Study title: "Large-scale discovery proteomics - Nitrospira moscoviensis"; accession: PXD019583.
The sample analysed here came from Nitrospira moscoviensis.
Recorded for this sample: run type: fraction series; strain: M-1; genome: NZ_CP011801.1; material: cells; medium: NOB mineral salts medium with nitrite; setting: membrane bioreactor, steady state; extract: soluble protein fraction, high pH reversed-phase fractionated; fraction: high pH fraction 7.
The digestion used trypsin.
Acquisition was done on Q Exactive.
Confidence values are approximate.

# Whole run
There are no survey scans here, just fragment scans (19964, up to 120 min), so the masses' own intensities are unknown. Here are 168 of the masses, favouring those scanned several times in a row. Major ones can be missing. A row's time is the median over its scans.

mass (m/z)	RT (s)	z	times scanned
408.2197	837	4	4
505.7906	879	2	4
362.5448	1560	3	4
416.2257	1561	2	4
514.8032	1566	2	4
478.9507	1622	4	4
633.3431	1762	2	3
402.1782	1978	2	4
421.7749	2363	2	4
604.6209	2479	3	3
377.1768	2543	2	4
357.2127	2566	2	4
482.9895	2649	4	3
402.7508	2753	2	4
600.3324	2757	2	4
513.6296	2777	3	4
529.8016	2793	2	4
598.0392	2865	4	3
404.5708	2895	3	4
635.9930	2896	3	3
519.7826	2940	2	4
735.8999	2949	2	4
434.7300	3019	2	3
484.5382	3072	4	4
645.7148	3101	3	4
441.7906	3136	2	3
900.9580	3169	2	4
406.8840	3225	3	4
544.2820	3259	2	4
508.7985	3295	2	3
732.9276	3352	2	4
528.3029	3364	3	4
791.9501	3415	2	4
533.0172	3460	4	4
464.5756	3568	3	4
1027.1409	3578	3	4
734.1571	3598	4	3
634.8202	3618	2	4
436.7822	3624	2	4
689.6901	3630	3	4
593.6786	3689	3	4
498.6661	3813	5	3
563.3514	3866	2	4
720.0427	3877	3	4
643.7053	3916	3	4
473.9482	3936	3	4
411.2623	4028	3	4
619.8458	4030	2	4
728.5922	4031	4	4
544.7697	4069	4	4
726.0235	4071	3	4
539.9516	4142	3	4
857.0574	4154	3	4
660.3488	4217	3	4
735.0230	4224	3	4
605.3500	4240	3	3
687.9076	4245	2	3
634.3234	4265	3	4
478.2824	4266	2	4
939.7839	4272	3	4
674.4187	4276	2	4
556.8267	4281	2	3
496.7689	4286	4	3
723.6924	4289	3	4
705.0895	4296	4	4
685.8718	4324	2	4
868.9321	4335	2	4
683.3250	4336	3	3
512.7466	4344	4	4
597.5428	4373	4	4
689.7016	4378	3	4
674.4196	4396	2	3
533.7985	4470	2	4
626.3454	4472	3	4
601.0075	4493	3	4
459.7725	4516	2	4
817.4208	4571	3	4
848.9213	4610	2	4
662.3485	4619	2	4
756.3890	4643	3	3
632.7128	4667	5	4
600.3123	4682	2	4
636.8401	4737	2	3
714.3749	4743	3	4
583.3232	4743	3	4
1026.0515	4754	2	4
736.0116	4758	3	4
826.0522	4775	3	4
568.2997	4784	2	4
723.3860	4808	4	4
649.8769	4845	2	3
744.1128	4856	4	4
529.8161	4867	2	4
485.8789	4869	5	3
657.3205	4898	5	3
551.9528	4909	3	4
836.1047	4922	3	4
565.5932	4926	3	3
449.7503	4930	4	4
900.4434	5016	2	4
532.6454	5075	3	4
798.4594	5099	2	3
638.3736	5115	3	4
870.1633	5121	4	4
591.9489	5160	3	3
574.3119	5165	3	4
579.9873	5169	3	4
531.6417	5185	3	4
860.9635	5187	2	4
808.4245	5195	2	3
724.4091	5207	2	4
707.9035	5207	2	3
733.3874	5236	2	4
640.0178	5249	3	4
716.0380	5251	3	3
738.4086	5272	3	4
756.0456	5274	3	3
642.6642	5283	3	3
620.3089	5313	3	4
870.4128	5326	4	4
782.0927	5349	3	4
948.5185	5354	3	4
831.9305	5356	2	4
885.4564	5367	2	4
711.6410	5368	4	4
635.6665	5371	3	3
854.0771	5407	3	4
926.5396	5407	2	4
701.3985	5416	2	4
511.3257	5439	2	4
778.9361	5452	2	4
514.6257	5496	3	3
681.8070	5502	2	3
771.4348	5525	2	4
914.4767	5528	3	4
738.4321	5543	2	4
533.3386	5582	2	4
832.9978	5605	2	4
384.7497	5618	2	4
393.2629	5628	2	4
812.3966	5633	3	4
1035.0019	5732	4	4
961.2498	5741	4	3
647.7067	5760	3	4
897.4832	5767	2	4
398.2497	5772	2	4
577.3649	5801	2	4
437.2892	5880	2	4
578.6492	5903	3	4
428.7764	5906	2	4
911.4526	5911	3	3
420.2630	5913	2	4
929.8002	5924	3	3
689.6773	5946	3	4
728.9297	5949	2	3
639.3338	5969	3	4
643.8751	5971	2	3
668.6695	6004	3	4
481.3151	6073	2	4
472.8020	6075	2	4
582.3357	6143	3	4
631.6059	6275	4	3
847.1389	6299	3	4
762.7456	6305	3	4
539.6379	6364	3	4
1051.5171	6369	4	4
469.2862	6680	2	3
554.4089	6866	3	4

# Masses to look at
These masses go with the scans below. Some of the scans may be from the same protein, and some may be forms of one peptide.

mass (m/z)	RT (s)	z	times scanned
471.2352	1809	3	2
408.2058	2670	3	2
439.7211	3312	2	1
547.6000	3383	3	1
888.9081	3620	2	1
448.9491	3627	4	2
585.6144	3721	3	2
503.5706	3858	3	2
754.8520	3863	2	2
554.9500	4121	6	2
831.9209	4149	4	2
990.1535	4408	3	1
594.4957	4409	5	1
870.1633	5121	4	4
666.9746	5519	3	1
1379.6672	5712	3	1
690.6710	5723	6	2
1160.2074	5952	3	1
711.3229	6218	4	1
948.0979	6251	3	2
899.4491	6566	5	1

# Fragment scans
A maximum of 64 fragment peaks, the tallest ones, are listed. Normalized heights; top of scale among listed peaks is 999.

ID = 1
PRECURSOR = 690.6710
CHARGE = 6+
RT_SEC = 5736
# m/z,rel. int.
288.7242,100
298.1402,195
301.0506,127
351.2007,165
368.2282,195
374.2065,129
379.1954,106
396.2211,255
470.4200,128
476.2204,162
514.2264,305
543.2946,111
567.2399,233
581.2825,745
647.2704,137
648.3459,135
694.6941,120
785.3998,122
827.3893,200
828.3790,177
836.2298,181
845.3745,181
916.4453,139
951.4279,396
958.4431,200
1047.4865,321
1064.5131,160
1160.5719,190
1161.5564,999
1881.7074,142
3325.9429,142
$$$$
Potential peptides: {"EGPEATPYLPNAIFTTNPFVRPDDYGIPITAQHHDDK isolated at M+2": "low, 55%", "another sequence or form": "low, 45%"}
From: Putative Nitrite oxidoreductase, alpha subunit (NITMOv2_4538, A0A0K2GJY5), if the peptide is right
Identified fragments: {"1161.56": "y10", "581.28": "y10 2+", "951.43": "y8", "1047.49": "y9-NH3", "514.23": "y4", "396.22": "internal-LPNA", "567.24": "b6-H2O", "958.44": "b9", "298.14": "internal-PEA", "845.37": "b8", "476.22": "y8 2+", "1064.51": "y9", "648.35": "internal-PITAQH", "374.21": "internal-PYL", "543.29": "internal-PNAIF"}

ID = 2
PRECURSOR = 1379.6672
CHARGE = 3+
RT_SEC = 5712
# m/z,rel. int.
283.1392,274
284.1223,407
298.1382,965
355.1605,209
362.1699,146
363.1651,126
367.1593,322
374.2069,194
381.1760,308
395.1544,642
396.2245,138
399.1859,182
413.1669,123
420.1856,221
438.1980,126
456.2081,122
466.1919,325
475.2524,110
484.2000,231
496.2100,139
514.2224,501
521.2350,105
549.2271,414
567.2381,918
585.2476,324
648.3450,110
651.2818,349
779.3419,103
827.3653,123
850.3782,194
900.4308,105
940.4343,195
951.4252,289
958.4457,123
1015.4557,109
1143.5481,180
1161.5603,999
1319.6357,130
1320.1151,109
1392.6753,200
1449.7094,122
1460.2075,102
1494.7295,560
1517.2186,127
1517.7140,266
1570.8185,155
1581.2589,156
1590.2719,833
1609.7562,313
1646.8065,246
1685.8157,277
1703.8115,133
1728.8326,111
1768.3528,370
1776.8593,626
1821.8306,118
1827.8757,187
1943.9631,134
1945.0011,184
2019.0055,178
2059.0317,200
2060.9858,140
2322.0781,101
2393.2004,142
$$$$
Potential peptides: {"EGPEATPYLPNAIFTTNPFVRPDDYGIPITAQHHDDK": "fairly high, 90%"}
From: Putative Nitrite oxidoreductase, alpha subunit (NITMOv2_4538, A0A0K2GJY5)
Identified fragments: {"1161.56": "y10", "298.14": "internal-PEA", "567.24": "b6-H2O", "1590.27": "y28 2+", "395.15": "b4-H2O", "1776.86": "y31 2+", "1494.73": "y13", "514.22": "y4", "284.12": "b3", "1768.35": "y31-NH3 2+", "651.28": "y5", "466.19": "b5-H2O", "585.25": "b6", "1609.76": "y14", "951.43": "y8", "1685.82": "b16-NH3", "283.14": "internal-PNA", "1646.81": "y29 2+", "484.20": "b5", "355.16": "internal-GPEA", "1392.68": "y24 2+", "940.43": "b9-H2O", "374.21": "internal-PYL", "850.38": "y7", "399.19": "internal-PEAT", "1143.55": "y10-H2O", "1581.26": "y28-H2O 2+", "362.17": "internal-TPY", "2060.99": "b19", "496.21": "y4-H2O", "396.22": "internal-LPNA", "958.45": "b9", "413.17": "b4", "827.37": "b8-H2O", "456.21": "a5", "1821.83": "y16", "648.35": "internal-PITAQH", "475.25": "internal-TPYL", "779.34": "y6"}

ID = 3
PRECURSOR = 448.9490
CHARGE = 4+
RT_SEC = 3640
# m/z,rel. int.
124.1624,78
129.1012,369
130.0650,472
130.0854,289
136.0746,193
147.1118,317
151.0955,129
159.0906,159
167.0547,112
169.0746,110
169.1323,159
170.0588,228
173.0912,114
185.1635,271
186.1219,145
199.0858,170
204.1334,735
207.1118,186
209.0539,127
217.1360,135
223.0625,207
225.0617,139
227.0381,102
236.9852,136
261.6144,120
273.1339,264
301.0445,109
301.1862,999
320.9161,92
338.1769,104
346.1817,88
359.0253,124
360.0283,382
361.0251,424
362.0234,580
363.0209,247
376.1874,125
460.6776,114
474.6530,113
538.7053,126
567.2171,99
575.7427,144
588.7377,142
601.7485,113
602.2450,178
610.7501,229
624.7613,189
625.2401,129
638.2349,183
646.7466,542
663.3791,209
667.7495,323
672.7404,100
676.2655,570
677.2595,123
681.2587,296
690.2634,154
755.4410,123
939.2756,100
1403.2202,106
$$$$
Potential peptides: {"NWLMPMHQTDSLPGK, carrying a calcium ion in place of two protons (+37.947 Da) at an undetermined site": "low, 40%", "another sequence or form": "low, 60%"}
From: Putative Nitrite oxidoreductase, alpha subunit (NITMOv2_4538, A0A0K2GJY5), if the peptide is right
Identified fragments: {"301.19": "y3", "204.13": "y2", "646.75": "b10 2+", "129.10": "y1-H2O", "147.11": "y1", "681.26": "b11-H2O 2+", "130.09": "y1-NH3", "273.13": "a2", "624.76": "y11 2+", "638.23": "b10-NH3 2+", "159.09": "immonium W", "690.26": "b11 2+", "186.12": "y2-H2O", "151.10": "y3 2+"}

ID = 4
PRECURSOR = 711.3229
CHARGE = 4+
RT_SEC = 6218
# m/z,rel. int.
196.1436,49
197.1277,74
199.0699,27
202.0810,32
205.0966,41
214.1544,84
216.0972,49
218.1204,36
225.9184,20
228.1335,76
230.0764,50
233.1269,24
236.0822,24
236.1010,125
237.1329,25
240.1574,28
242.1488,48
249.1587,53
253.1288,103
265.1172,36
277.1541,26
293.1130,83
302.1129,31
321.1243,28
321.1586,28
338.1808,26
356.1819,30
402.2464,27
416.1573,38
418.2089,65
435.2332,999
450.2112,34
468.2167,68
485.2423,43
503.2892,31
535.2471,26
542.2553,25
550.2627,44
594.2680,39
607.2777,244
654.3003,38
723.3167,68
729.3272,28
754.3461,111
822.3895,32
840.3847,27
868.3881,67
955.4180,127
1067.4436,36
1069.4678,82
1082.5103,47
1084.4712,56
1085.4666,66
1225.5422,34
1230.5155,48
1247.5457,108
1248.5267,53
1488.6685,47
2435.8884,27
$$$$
Potential peptides: {"VH[Oxidation]SQWSVNDWVQIYESNFGDPYR": "medium, 70%", "another sequence or form": "very low, 30%"}
From: Putative Nitrite oxidoreductase, alpha subunit (NITMOv2_4538, A0A0K2GJY5), if the peptide is right
Identified fragments: {"435.23": "y3", "607.28": "y5", "955.42": "y8", "754.35": "y6", "1247.55": "y10", "253.13": "b2", "214.15": "internal-QI-CO", "293.11": "internal-YE", "1069.47": "b9", "228.13": "internal-VQ", "468.22": "b4", "723.32": "b6-H2O", "868.39": "y7", "1085.47": "y9 isotope", "418.21": "y3-NH3", "1084.47": "y9", "249.16": "internal-IY-CO", "230.08": "internal-ND", "216.10": "internal-SQ", "242.15": "internal-QI", "1230.52": "y10-NH3", "1488.67": "y12", "550.26": "y4", "205.10": "internal-FG", "654.30": "b5", "416.16": "internal-NDW", "1067.44": "y9-NH3", "218.12": "y3 2+", "265.12": "internal-YE-CO", "450.21": "b4-H2O", "202.08": "internal-SN", "822.39": "b7-H2O", "302.11": "internal-DW", "321.16": "y2-NH3", "840.38": "b7", "535.25": "b9 2+", "277.15": "internal-IY", "338.18": "y2"}

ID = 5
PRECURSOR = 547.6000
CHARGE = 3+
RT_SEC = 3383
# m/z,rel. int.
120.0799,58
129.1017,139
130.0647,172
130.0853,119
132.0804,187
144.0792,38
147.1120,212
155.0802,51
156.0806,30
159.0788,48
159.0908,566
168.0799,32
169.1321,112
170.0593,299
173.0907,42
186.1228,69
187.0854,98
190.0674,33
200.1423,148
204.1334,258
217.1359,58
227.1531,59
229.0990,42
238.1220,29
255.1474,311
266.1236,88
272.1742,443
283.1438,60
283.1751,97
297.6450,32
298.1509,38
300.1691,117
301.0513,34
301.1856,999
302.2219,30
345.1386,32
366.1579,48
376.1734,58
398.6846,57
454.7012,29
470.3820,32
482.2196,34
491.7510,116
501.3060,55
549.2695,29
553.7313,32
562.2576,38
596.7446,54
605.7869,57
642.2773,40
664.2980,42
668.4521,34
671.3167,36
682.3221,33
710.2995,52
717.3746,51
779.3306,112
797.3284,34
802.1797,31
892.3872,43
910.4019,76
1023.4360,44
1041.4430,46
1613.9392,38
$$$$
Potential peptides: {"WLMPMHQTDSLPGK": "high, 99%"}
From: Putative Nitrite oxidoreductase, alpha subunit (NITMOv2_4538, A0A0K2GJY5)
Identified fragments: {"301.19": "y3", "159.09": "immonium W", "272.17": "a2", "204.13": "y2", "147.11": "y1", "129.10": "y1-H2O", "130.09": "y1-NH3", "300.17": "b2", "491.75": "y9 2+", "283.18": "y3-H2O", "266.12": "internal-HQ", "186.12": "y2-H2O", "398.68": "b6 2+", "501.31": "y5", "155.08": "internal-PG", "717.37": "y7", "366.16": "internal-PMH", "229.10": "internal-MP", "671.32": "y12 2+", "345.14": "internal-QTD"}

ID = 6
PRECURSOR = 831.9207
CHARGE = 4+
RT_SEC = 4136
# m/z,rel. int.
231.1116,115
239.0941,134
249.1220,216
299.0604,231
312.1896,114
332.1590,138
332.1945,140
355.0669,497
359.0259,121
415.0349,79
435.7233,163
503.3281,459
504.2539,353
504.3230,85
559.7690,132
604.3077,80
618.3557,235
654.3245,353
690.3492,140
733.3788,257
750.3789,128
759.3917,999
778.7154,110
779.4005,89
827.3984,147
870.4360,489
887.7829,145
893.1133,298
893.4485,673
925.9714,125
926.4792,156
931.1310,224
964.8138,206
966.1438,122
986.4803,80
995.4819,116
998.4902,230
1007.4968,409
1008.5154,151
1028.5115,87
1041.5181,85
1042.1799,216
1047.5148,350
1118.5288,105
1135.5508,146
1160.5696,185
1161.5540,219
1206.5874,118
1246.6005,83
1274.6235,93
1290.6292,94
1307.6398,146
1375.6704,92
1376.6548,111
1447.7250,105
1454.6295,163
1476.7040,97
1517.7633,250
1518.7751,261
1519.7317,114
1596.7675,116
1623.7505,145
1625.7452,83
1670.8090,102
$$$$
Potential peptides: {"AIFTTNPFVRPDDYGIPITAQHHDDKTVR": "high, 99%"}
From: Putative Nitrite oxidoreductase, alpha subunit (NITMOv2_4538, A0A0K2GJY5)
Identified fragments: {"759.39": "y13 2+", "893.45": "y23 3+ isotope", "870.44": "y7", "503.33": "y4", "1007.50": "y8", "504.25": "y8 2+", "654.32": "y11 2+", "1047.51": "y27 3+", "893.11": "y23 3+", "1518.78": "y13 isotope", "733.38": "y6", "1517.76": "y13", "618.36": "y5", "998.49": "y26 3+", "931.13": "y24 3+", "249.12": "internal-FT", "964.81": "y25 3+", "435.72": "y7 2+", "926.48": "y16 2+ isotope", "1307.64": "y11", "1135.55": "y9", "332.19": "b3", "559.77": "y9-NH3 2+", "750.38": "y13-H2O 2+", "925.97": "y16 2+", "1206.59": "y10", "231.11": "internal-FT-H2O", "312.19": "internal-PIT", "778.72": "y20 3+", "1118.53": "y9-NH3", "1290.63": "y22 2+"}

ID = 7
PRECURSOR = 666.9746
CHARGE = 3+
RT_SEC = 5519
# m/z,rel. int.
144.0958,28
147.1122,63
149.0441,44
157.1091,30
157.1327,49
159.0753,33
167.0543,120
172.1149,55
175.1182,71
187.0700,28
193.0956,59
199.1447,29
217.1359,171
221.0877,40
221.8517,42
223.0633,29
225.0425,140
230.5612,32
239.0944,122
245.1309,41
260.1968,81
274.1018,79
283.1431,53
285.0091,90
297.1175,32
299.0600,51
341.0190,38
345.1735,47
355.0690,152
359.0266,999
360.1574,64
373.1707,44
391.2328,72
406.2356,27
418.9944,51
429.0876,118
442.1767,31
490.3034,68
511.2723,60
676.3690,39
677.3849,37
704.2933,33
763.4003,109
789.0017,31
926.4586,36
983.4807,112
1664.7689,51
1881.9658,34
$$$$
Potential peptides: {"MLDASSTFYGYSADVMLK": "high, 99%"}
From: Putative Nitrite oxidoreductase, alpha subunit (NITMOv2_4538, A0A0K2GJY5)
Identified fragments: {"217.14": "a2", "983.48": "y9", "763.40": "y7", "260.20": "y2", "274.10": "internal-DAS", "391.23": "y3", "490.30": "y4", "360.16": "b3", "147.11": "y1", "373.17": "internal-SADV", "245.13": "b2", "676.37": "y6", "926.46": "y8"}

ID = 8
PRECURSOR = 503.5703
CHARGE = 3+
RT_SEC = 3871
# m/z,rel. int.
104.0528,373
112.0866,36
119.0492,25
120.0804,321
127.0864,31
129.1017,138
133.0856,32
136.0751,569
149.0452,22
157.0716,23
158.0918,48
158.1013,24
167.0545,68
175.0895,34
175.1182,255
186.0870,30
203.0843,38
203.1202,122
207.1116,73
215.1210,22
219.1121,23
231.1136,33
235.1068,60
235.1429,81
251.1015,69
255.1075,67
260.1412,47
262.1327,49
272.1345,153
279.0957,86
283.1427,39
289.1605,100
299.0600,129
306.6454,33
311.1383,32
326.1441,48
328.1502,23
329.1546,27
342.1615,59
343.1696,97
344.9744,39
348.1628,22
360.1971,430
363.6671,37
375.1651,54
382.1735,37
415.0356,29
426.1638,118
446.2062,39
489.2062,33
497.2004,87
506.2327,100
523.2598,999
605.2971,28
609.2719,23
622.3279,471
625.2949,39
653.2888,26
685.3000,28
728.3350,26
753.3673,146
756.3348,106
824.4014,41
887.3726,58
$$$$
Potential peptides: {"MKDYFAMVYANR": "high, 99%"}
From: Putative Nitrite oxidoreductase, alpha subunit (NITMOv2_4538, A0A0K2GJY5)
Identified fragments: {"523.26": "y4", "136.08": "immonium Y", "622.33": "y5", "360.20": "y3", "104.05": "immonium M", "120.08": "immonium F", "175.12": "y1", "272.13": "y2-NH3", "753.37": "y6", "203.12": "internal-MV-CO", "426.16": "internal-DYF", "756.33": "b6", "289.16": "y2", "506.23": "y4-NH3", "343.17": "y3-NH3", "497.20": "internal-DYFA", "279.10": "internal-DY", "207.11": "internal-YA-CO", "251.10": "internal-DY-CO", "235.11": "internal-YA", "887.37": "b7", "375.17": "b3", "262.13": "y4 2+", "158.09": "y1-NH3", "260.14": "b2", "824.40": "y7", "283.14": "internal-YF-CO", "203.08": "internal-AM", "382.17": "internal-YFA", "112.09": "immonium R-NH3", "175.09": "internal-AM-CO", "231.11": "internal-MV", "311.14": "internal-YF", "186.09": "internal-AN", "605.30": "y5-NH3", "685.30": "b5", "728.34": "a6", "219.11": "internal-FA"}

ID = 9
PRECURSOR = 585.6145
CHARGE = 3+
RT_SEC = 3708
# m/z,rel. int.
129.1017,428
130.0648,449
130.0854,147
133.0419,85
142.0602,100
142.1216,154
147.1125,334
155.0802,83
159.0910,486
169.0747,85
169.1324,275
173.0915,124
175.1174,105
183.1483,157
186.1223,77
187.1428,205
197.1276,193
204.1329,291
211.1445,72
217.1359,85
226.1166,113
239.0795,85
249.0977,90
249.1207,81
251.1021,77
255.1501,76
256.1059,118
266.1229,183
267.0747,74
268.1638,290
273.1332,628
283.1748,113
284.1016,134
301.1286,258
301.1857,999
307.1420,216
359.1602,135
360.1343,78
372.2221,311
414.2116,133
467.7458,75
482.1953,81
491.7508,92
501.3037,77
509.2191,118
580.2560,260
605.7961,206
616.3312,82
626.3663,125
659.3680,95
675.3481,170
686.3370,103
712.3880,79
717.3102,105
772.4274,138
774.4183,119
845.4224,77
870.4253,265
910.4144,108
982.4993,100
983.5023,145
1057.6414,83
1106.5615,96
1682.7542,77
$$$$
Relative to scan 5, this peptide measures about 114.04 Da heavier. Recurring here: scan 5's y1, y2, y3, y5 and y9 2+. Moved by the same mass: that scan's b2 to 414.21 (b3 here).
Potential peptides: {"NWLMPMHQTDSLPGK": "high, 99%"}
From: Putative Nitrite oxidoreductase, alpha subunit (NITMOv2_4538, A0A0K2GJY5)
Identified fragments: {"301.19": "y3", "273.13": "a2", "159.09": "immonium W", "129.10": "y1-H2O", "147.11": "y1", "204.13": "y2", "268.16": "internal-LPG", "301.13": "b2", "605.80": "y11 2+", "130.09": "y1-NH3", "284.10": "b2-NH3", "414.21": "b3", "283.17": "y3-H2O", "910.41": "b7", "982.50": "y9", "491.75": "y9 2+", "616.33": "y6", "482.20": "internal-HQTD", "186.12": "y2-H2O", "845.42": "y8", "501.30": "y5"}

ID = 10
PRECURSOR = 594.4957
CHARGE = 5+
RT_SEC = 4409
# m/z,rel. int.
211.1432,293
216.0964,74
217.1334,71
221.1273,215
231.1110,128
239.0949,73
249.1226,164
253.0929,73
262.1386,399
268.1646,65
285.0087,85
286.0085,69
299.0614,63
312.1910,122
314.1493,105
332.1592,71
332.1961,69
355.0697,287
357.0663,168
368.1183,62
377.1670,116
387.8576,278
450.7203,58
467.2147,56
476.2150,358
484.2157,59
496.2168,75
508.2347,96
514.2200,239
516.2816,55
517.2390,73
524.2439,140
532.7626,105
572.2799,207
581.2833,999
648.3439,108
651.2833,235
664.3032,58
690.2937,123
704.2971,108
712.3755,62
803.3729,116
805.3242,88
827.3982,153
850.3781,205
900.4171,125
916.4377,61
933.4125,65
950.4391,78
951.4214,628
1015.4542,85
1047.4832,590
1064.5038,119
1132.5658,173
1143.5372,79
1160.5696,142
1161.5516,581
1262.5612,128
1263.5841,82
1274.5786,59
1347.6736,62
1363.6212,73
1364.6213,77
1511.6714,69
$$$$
Against scan 6, the neutral mass is about 356.21 Da lighter. Recurring here: that scan's b3. Moved by the same mass: that scan's y5 to 262.14 (y2 here), y6 to 377.17 (y3 here), y7 to 514.22 (y4 here), y8 to 651.28 (y5 here), y10 to 850.38 (y7 here).
Potential peptides: {"AIFTTNPFVRPDDYGIPITAQHHDDK": "fairly high, 90%"}
From: Putative Nitrite oxidoreductase, alpha subunit (NITMOv2_4538, A0A0K2GJY5)
Identified fragments: {"581.28": "y10 2+", "951.42": "y8", "1047.48": "y9-NH3", "1161.55": "y10", "262.14": "y2", "476.22": "y8 2+", "211.14": "internal-IP", "387.86": "y10 3+", "514.22": "y4", "651.28": "y5", "221.13": "internal-FT-CO", "572.28": "y10-H2O 2+", "850.38": "y7", "249.12": "internal-FT", "524.24": "y9-NH3 2+", "231.11": "internal-FT-H2O", "312.19": "internal-PIT", "1064.50": "y9", "377.17": "y3", "648.34": "internal-PITAQH", "532.76": "y9 2+", "1143.54": "y10-H2O", "496.22": "y4-H2O", "216.10": "internal-TN", "253.09": "internal-HD", "332.20": "b3", "268.16": "internal-GIP", "933.41": "y8-H2O", "368.12": "internal-HDD", "712.38": "internal-PFVRPD", "484.22": "internal-RPDD", "467.21": "y8-H2O 2+", "516.28": "b5-H2O"}

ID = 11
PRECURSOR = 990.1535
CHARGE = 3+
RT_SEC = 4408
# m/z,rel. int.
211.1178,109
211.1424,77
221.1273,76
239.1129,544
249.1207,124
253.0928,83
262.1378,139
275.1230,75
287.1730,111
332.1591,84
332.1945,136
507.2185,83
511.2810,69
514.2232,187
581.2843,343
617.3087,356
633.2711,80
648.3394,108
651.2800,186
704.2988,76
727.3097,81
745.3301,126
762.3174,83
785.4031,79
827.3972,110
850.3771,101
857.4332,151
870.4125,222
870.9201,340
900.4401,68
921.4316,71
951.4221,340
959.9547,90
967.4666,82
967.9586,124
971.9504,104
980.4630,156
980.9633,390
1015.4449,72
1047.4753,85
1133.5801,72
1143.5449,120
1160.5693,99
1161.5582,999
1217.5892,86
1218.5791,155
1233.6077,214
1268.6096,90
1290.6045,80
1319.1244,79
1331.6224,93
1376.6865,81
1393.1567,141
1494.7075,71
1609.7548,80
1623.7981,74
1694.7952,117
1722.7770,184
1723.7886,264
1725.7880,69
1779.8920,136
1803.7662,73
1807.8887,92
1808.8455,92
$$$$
Same neutral mass as scan 10, in a different charge state and at about the same time. Recurring here: that scan's b3, y2, y4, y5, y7, y8, y10 and y10 2+.
Potential peptides: {"AIFTTNPFVRPDDYGIPITAQHHDDK": "fairly high, 90%"}
From: Putative Nitrite oxidoreductase, alpha subunit (NITMOv2_4538, A0A0K2GJY5)
Identified fragments: {"1161.56": "y10", "980.96": "y17-NH3 2+", "581.28": "y10 2+", "951.42": "y8", "514.22": "y4", "651.28": "y5", "980.46": "y17-H2O 2+", "262.14": "y2", "332.19": "b3", "1779.89": "a16", "249.12": "internal-FT", "1143.54": "y10-H2O", "1694.80": "b15", "648.34": "b6", "850.38": "y7", "1807.89": "b16", "1268.61": "y22 2+", "1047.48": "y9-NH3", "762.32": "y6-NH3", "253.09": "internal-HD", "633.27": "y5-H2O", "1609.75": "y14", "1319.12": "y23 2+", "211.14": "internal-IP", "221.13": "internal-FT-CO", "275.12": "internal-HH", "1494.71": "y13", "511.28": "internal-PITAQ"}

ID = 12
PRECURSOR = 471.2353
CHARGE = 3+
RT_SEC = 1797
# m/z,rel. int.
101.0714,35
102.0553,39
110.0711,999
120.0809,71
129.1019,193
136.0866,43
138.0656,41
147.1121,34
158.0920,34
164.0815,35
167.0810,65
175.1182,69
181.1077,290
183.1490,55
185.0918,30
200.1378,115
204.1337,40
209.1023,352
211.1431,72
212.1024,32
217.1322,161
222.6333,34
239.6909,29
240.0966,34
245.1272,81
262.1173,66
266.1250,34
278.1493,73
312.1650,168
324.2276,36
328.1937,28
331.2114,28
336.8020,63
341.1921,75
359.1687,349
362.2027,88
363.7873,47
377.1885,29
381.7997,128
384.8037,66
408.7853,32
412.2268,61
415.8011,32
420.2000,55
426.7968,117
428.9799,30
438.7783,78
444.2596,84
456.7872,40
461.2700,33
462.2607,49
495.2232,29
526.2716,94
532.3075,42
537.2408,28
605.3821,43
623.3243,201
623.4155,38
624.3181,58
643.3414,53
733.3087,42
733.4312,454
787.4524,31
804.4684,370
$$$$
Potential peptides: {"PFNITTDPNAHGK": "high, 99%"}
From: Putative Nitrite oxidoreductase, alpha subunit (NITMOv2_4538, A0A0K2GJY5)
Identified fragments: {"110.07": "immonium H", "359.17": "b3", "623.32": "y6", "129.10": "y1-H2O", "312.17": "y6 2+", "217.13": "a2", "526.27": "y5", "245.13": "b2", "341.19": "y3", "120.08": "immonium F", "412.23": "y4", "420.20": "y8 2+", "204.13": "y2", "147.11": "y1", "266.13": "internal-AHG"}

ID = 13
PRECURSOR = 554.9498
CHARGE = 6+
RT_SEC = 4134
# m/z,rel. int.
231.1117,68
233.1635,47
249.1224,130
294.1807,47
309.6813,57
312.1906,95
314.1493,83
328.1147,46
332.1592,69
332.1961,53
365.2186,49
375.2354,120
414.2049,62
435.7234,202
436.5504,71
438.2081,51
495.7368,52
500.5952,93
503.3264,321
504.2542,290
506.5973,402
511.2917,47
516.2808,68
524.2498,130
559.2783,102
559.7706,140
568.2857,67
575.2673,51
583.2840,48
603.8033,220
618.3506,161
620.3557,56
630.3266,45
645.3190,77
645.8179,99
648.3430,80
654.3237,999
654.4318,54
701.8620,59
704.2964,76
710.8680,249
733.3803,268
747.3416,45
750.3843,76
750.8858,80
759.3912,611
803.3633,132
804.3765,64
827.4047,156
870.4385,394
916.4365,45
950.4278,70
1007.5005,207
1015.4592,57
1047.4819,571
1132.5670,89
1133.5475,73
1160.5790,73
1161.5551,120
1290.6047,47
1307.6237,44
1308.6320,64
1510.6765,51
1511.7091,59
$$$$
Same neutral mass as scan 6, at another charge and at about the same time. The peaks in common include scan 6's y6, y7, y7 2+, y8, y8 2+, y11, y11 2+ and y13 2+.
Potential peptides: {"AIFTTNPFVRPDDYGIPITAQHHDDKTVR": "fairly high, 90%"}
From: Putative Nitrite oxidoreductase, alpha subunit (NITMOv2_4538, A0A0K2GJY5)
Identified fragments: {"654.32": "y11 2+", "759.39": "y13 2+", "506.60": "y13 3+", "870.44": "y7", "503.33": "y4", "504.25": "y8 2+", "733.38": "y6", "710.87": "y12 2+", "603.80": "y10 2+", "1007.50": "y8", "435.72": "y7 2+", "618.35": "y5", "559.77": "y9-NH3 2+", "249.12": "internal-FT", "375.24": "y3", "559.28": "y9-H2O 2+", "645.82": "y11-NH3 2+", "312.19": "internal-PIT", "750.89": "y13-NH3 2+", "648.34": "b6", "645.32": "y11-H2O 2+", "750.38": "y13-H2O 2+", "436.55": "y11 3+", "516.28": "b5-H2O", "231.11": "internal-FT-H2O", "568.29": "y9 2+", "1308.63": "y11 isotope", "701.86": "y12-H2O 2+", "309.68": "y5 2+", "332.20": "b3", "495.74": "y8-NH3 2+", "438.21": "internal-TAQH", "1290.60": "y11-NH3", "294.18": "internal-PIT-H2O", "328.11": "internal-PDD", "630.33": "b6-H2O", "1307.62": "y11"}

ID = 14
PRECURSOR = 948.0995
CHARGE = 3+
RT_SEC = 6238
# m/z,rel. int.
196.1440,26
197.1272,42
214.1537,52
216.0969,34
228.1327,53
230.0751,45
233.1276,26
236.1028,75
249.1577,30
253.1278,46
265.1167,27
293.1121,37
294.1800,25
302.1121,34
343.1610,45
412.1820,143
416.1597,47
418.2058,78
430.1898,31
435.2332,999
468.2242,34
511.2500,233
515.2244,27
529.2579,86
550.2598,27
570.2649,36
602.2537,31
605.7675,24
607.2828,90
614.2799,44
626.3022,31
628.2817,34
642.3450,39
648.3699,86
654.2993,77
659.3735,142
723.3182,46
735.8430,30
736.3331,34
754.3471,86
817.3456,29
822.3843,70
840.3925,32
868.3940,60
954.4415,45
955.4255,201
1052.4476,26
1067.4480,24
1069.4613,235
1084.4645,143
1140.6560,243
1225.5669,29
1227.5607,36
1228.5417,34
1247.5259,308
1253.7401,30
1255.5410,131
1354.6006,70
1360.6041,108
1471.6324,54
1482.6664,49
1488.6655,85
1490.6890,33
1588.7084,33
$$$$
Potential peptides: {"VH[Oxidation]SQWSVNDWVQIYESNFGDPYR": "medium, 70%", "another sequence or form": "very low, 30%"}
From: Putative Nitrite oxidoreductase, alpha subunit (NITMOv2_4538, A0A0K2GJY5), if the peptide is right
Identified fragments: {"435.23": "y3", "1247.53": "y10", "1069.46": "b9", "955.43": "y8", "412.18": "b7-NH3 2+", "1084.46": "y9", "1255.54": "b10", "1360.60": "y11", "607.28": "y5", "754.35": "y6", "1488.67": "y12", "418.21": "y3-NH3", "654.30": "b5", "1354.60": "b11", "822.38": "b7-H2O", "868.39": "y7", "1471.63": "y12-NH3", "228.13": "internal-VQ", "1482.67": "b12", "253.13": "b2", "723.32": "b6-H2O", "230.08": "internal-ND", "954.44": "b8", "293.11": "internal-YE", "302.11": "internal-DW", "216.10": "internal-SQ", "628.28": "b10 2+", "468.22": "b4", "736.33": "y6-H2O", "840.39": "b7", "626.30": "a5", "735.84": "y12-H2O 2+", "550.26": "y4", "265.12": "internal-YE-CO", "515.22": "internal-VNDW", "1052.45": "b9-NH3", "1067.45": "y9-NH3"}

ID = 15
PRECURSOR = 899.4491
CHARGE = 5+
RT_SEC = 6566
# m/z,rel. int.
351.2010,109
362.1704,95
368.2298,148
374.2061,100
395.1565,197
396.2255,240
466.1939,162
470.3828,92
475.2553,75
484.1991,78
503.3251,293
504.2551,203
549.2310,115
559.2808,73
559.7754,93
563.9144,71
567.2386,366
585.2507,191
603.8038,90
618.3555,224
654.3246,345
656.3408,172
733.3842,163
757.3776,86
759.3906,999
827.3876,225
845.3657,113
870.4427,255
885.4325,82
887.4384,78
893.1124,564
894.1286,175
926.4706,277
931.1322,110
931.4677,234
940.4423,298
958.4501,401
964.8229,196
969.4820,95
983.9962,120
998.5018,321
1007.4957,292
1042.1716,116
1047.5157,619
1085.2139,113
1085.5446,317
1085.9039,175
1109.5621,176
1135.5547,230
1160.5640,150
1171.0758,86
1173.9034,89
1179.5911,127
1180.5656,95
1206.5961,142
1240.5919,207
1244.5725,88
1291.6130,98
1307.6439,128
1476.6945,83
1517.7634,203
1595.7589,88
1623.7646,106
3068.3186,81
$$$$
Compared with scan 2, the neutral mass is about 356.23 Da heavier. Shared peaks include scan 2's b5, b6 and b9. Shifted by that mass: that scan's y4 to 870.44 (y7 here), y5 to 1007.50 (y8 here), y6 to 1135.55 (y9 here), y7 to 1206.60 (y10 here), y8 to 1307.64 (y11 here).
Potential peptides: {"EGPEATPYLPNAIFTTNPFVRPDDYGIPITAQHHDDKTVR": "fairly high, 90%"}
From: Putative Nitrite oxidoreductase, alpha subunit (NITMOv2_4538, A0A0K2GJY5)
Identified fragments: {"759.39": "y13 2+", "1047.52": "y27 3+", "893.11": "y23 3+", "958.45": "b9", "567.24": "b6-H2O", "654.32": "y11 2+", "998.50": "y26 3+", "1085.54": "y28 3+ isotope", "940.44": "b9-H2O", "503.33": "y4", "1007.50": "y8", "870.44": "y7", "396.23": "internal-LPNA", "931.47": "y24 3+ isotope", "1135.55": "y9", "618.36": "y5", "1240.59": "b12", "504.26": "y8 2+", "1517.76": "y13", "395.16": "b4-H2O", "964.82": "y25 3+", "585.25": "b6", "656.34": "internal-PYLPNA", "733.38": "y6", "466.19": "b5-H2O", "1206.60": "y10", "1307.64": "y11", "845.37": "b8", "1085.21": "y28 3+", "931.13": "y24 3+", "374.21": "internal-PYL", "362.17": "internal-TPY", "559.78": "y9-NH3 2+", "603.80": "y10 2+", "484.20": "b5", "475.26": "internal-TPYL", "559.28": "y9-H2O 2+"}

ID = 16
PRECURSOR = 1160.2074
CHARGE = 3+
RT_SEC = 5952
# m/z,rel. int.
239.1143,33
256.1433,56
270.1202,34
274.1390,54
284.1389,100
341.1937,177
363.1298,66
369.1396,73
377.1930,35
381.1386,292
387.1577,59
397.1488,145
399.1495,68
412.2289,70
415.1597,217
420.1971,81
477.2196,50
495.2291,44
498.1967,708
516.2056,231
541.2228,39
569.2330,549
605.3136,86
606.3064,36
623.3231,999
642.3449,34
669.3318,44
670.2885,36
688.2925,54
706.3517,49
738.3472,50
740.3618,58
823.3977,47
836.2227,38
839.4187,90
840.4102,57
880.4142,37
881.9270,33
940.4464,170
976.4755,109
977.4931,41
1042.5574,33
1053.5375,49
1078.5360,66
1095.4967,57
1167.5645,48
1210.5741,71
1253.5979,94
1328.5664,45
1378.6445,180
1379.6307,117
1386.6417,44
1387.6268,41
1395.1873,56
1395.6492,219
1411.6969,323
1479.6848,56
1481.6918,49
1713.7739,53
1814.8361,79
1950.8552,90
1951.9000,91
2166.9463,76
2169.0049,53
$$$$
Potential peptides: none found

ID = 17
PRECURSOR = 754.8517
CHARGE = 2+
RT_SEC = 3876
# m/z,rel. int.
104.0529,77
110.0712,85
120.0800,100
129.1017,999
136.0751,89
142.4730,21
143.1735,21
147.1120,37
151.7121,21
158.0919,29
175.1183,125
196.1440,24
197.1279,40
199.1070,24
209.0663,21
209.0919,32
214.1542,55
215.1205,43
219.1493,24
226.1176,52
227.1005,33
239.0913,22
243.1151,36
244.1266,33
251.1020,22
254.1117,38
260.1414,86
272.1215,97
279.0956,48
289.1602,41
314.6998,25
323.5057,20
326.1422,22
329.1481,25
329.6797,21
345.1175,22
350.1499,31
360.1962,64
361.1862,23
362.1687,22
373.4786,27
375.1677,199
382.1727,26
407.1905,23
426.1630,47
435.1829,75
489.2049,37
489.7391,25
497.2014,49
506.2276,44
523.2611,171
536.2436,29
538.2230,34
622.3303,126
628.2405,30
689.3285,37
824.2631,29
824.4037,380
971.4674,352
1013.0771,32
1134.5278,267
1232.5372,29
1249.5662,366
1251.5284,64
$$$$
The same neutral mass as scan 8, at another charge and at about the same time. Shared peaks include scan 8's b2, b3, y1, y2, y3, y4, y5 and y7.
Potential peptides: {"MKDYFAMVYANR": "high, 99%"}
From: Putative Nitrite oxidoreductase, alpha subunit (NITMOv2_4538, A0A0K2GJY5)
Identified fragments: {"824.40": "y7", "1249.57": "y10", "971.47": "y8", "1134.53": "y9", "375.17": "b3", "523.26": "y4", "622.33": "y5", "175.12": "y1", "120.08": "immonium F", "136.08": "immonium Y", "260.14": "b2", "104.05": "immonium M", "435.18": "b7-H2O 2+", "360.20": "y3", "497.20": "internal-DYFA", "279.10": "internal-DY", "426.16": "internal-DYF", "506.23": "y4-NH3", "289.16": "y2", "689.33": "y11 2+", "243.12": "b2-NH3", "538.22": "b4", "244.13": "internal-KD", "350.15": "internal-FAM", "1232.54": "y10-NH3", "158.09": "y1-NH3", "382.17": "internal-YFA", "407.19": "internal-KDY", "251.10": "internal-DY-CO"}

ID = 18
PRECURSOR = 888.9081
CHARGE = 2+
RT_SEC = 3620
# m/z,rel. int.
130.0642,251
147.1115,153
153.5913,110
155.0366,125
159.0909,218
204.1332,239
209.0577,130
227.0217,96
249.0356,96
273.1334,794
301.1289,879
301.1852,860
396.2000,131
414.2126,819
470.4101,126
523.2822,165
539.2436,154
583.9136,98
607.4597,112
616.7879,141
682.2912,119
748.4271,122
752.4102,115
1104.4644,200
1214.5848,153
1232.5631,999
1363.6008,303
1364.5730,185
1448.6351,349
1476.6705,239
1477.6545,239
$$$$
Relative to scan 9, this peptide measures about 21.98 Da heavier. The peaks in common include that scan's b2, b3, y1, y2 and y3. Moved by the same mass, divided by the ion's charge: scan 9's y11 2+ to 616.79.
Potential peptides: {"NWLMPMHQTDSLPGK and a sodium ion in place of a proton (+21.982 Da), position not fixed by the fragments": "fairly high, 90%"}
From: Putative Nitrite oxidoreductase, alpha subunit (NITMOv2_4538, A0A0K2GJY5)
Identified fragments: {"1232.56": "y11", "301.13": "b2", "301.19": "y3", "414.21": "b3", "273.13": "a2", "1363.60": "y12", "1476.67": "y13", "204.13": "y2", "159.09": "immonium W", "147.11": "y1", "616.79": "y11 2+", "396.20": "b3-H2O", "682.29": "b11 2+"}

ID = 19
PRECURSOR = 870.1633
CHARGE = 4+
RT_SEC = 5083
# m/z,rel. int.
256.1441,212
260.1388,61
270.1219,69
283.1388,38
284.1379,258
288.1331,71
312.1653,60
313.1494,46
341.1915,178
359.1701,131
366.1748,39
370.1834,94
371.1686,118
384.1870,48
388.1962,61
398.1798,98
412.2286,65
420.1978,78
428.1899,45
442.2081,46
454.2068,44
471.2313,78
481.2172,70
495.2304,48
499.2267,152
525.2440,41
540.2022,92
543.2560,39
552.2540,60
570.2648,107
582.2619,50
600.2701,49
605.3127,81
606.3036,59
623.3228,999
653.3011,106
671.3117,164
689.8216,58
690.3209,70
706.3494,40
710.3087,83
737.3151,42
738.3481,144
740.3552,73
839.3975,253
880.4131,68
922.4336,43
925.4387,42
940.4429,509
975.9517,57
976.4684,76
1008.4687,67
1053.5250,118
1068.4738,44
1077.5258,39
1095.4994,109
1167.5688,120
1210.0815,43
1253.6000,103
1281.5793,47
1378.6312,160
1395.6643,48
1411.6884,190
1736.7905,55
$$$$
Potential peptides: {"AGTWTATPWSGAGLAVHTGEDPFNITTDPNAHGK": "low, 45%", "AGTWTATPWSGAGIAVHTGEDPFNITTDPNAHGK": "low, 45%"}
Leucine and isoleucine cannot be told apart here.
From: Putative Nitrite oxidoreductase, alpha subunit (NITMOv2_4538, A0A0K2GJY5)
Identified fragments for the first candidate: {"623.32": "y6", "940.44": "y9", "284.14": "internal-PW", "839.40": "y8", "256.14": "internal-PW-CO", "1411.69": "y13", "341.19": "y3", "671.31": "b7-H2O", "499.23": "b5-H2O", "738.35": "y7", "359.17": "internal-WTA", "1167.57": "y11", "371.17": "internal-PWS", "1053.53": "y10", "570.26": "b6-H2O", "1253.60": "y25 2+", "398.18": "b4-H2O", "471.23": "y13 3+", "420.20": "y8 2+", "976.47": "b20 2+", "288.13": "internal-TW", "270.12": "internal-TW-H2O", "412.23": "y4", "260.14": "internal-TW-CO", "312.17": "y6 2+", "975.95": "y18 2+", "428.19": "internal-PWSG", "922.43": "y9-H2O", "1210.08": "y24 2+", "706.35": "y13 2+", "283.14": "internal-PNA"}

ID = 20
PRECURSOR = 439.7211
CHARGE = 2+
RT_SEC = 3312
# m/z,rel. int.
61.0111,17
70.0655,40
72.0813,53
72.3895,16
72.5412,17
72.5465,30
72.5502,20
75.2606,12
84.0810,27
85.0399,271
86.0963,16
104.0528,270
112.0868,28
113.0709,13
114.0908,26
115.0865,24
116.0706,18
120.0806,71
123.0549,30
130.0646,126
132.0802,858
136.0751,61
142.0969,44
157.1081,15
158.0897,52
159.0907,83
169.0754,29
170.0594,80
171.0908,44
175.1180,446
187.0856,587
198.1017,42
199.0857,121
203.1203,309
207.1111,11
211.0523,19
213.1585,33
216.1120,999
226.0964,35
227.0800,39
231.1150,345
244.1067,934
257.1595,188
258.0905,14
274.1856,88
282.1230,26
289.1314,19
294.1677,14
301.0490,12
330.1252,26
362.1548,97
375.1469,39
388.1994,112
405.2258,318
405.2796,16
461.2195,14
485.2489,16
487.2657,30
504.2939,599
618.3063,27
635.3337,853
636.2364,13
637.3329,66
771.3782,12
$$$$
Potential peptides: {"GWMVMVR": "high, 99%"}
From: Putative Nitrite oxidoreductase, alpha subunit (NITMOv2_4538, A0A0K2GJY5)
Identified fragments: {"216.11": "a2", "244.11": "b2", "635.33": "y5", "504.29": "y4", "175.12": "y1", "231.12": "internal-MV", "405.23": "y3", "203.12": "internal-MV-CO", "104.05": "immonium M", "257.16": "y2-NH3", "388.20": "y3-NH3", "362.15": "internal-MVM", "274.19": "y2", "159.09": "immonium W", "72.08": "immonium V", "158.09": "y1-NH3", "375.15": "b3", "226.10": "b2-H2O", "487.27": "y4-NH3", "112.09": "immonium R-NH3", "618.31": "y5-NH3", "157.11": "y1-H2O", "461.22": "internal-MVMV"}

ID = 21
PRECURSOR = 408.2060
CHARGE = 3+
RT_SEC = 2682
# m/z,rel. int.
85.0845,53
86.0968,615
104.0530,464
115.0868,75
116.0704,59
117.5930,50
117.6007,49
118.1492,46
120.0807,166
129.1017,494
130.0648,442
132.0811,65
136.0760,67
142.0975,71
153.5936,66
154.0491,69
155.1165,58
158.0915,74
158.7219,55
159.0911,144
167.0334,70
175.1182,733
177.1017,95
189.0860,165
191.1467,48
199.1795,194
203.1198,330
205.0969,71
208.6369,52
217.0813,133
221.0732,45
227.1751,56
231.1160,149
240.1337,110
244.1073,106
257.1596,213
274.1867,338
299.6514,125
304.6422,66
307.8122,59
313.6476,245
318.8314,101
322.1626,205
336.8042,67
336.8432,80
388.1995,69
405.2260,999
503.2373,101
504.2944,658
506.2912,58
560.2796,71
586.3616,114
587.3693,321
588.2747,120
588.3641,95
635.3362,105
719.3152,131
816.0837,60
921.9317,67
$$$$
Compared with scan 20, this peptide measures about 344.17 Da heavier. The peaks in common include that scan's y1, y2, y3, y4 and y5. Shifted by that mass: that scan's b2 to 588.27 (b5 here), b3 to 719.32 (b6 here).
Potential peptides: {"SEKGWMVMVR": "high, 99%"}
From: Putative Nitrite oxidoreductase, alpha subunit (NITMOv2_4538, A0A0K2GJY5)
Identified fragments: {"405.23": "y3", "175.12": "y1", "504.29": "y4", "104.05": "immonium M", "274.19": "y2", "203.12": "y3 2+", "257.16": "y2-NH3", "189.09": "a2", "231.12": "internal-MV", "159.09": "immonium W", "217.08": "b2", "719.32": "b6", "588.27": "b5", "244.11": "internal-GW", "635.34": "y5", "158.09": "y1-NH3", "560.28": "a5", "388.20": "y3-NH3"}

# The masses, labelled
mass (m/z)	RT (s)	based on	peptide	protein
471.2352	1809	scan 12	PFNITTDPNAHGK	Putative Nitrite oxidoreductase, alpha subunit (A0A0K2GJY5)
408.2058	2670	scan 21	SEKGWMVMVR	Putative Nitrite oxidoreductase, alpha subunit (A0A0K2GJY5)
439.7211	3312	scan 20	GWMVMVR	Putative Nitrite oxidoreductase, alpha subunit (A0A0K2GJY5)
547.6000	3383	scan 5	WLMPMHQTDSLPGK	Putative Nitrite oxidoreductase, alpha subunit (A0A0K2GJY5)
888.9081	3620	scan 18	NWLMPMHQTDSLPGK with a sodium ion in place of a proton (+21.982 Da) (unlocalised)	Putative Nitrite oxidoreductase, alpha subunit (A0A0K2GJY5)
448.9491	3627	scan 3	NWLMPMHQTDSLPGK and a calcium ion in place of two protons (+37.947 Da), position not fixed by the fragments (only a guess)	Putative Nitrite oxidoreductase, alpha subunit (A0A0K2GJY5), if the peptide is right
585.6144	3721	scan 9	NWLMPMHQTDSLPGK	Putative Nitrite oxidoreductase, alpha subunit (A0A0K2GJY5)
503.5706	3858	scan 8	MKDYFAMVYANR	Putative Nitrite oxidoreductase, alpha subunit (A0A0K2GJY5)
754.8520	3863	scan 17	MKDYFAMVYANR	Putative Nitrite oxidoreductase, alpha subunit (A0A0K2GJY5)
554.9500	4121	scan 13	AIFTTNPFVRPDDYGIPITAQHHDDKTVR	Putative Nitrite oxidoreductase, alpha subunit (A0A0K2GJY5)
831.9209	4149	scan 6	AIFTTNPFVRPDDYGIPITAQHHDDKTVR	Putative Nitrite oxidoreductase, alpha subunit (A0A0K2GJY5)
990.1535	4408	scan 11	AIFTTNPFVRPDDYGIPITAQHHDDK	Putative Nitrite oxidoreductase, alpha subunit (A0A0K2GJY5)
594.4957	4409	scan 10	AIFTTNPFVRPDDYGIPITAQHHDDK	Putative Nitrite oxidoreductase, alpha subunit (A0A0K2GJY5)
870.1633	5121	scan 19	AGTWTATPWSGAGLAVHTGEDPFNITTDPNAHGK (I or L uncertain)	Putative Nitrite oxidoreductase, alpha subunit (A0A0K2GJY5)
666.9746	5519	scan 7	MLDASSTFYGYSADVMLK	Putative Nitrite oxidoreductase, alpha subunit (A0A0K2GJY5)
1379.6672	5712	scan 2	EGPEATPYLPNAIFTTNPFVRPDDYGIPITAQHHDDK	Putative Nitrite oxidoreductase, alpha subunit (A0A0K2GJY5)
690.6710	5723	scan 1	EGPEATPYLPNAIFTTNPFVRPDDYGIPITAQHHDDK isolated at M+2 (uncertain)	Putative Nitrite oxidoreductase, alpha subunit (A0A0K2GJY5), if the peptide is right
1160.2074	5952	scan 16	unknown	-
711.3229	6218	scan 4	VH[Oxidation]SQWSVNDWVQIYESNFGDPYR (uncertain)	Putative Nitrite oxidoreductase, alpha subunit (A0A0K2GJY5), if the peptide is right
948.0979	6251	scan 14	VH[Oxidation]SQWSVNDWVQIYESNFGDPYR (uncertain)	Putative Nitrite oxidoreductase, alpha subunit (A0A0K2GJY5), if the peptide is right
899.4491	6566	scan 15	EGPEATPYLPNAIFTTNPFVRPDDYGIPITAQHHDDKTVR	Putative Nitrite oxidoreductase, alpha subunit (A0A0K2GJY5)

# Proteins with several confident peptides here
- Scans 2, 5, 6, 7, 8, 9, 10, 11, 12, 13, 15, 17, 18, 19, 20 and 21: 12 peptides of Putative Nitrite oxidoreductase, alpha subunit (NITMOv2_4538, A0A0K2GJY5). These scans cover residues 569-602, 754-765, 773-800, 845-884 and 1059-1073 of its 1145 residues. Scans 1, 3, 4 and 14 may belong here too.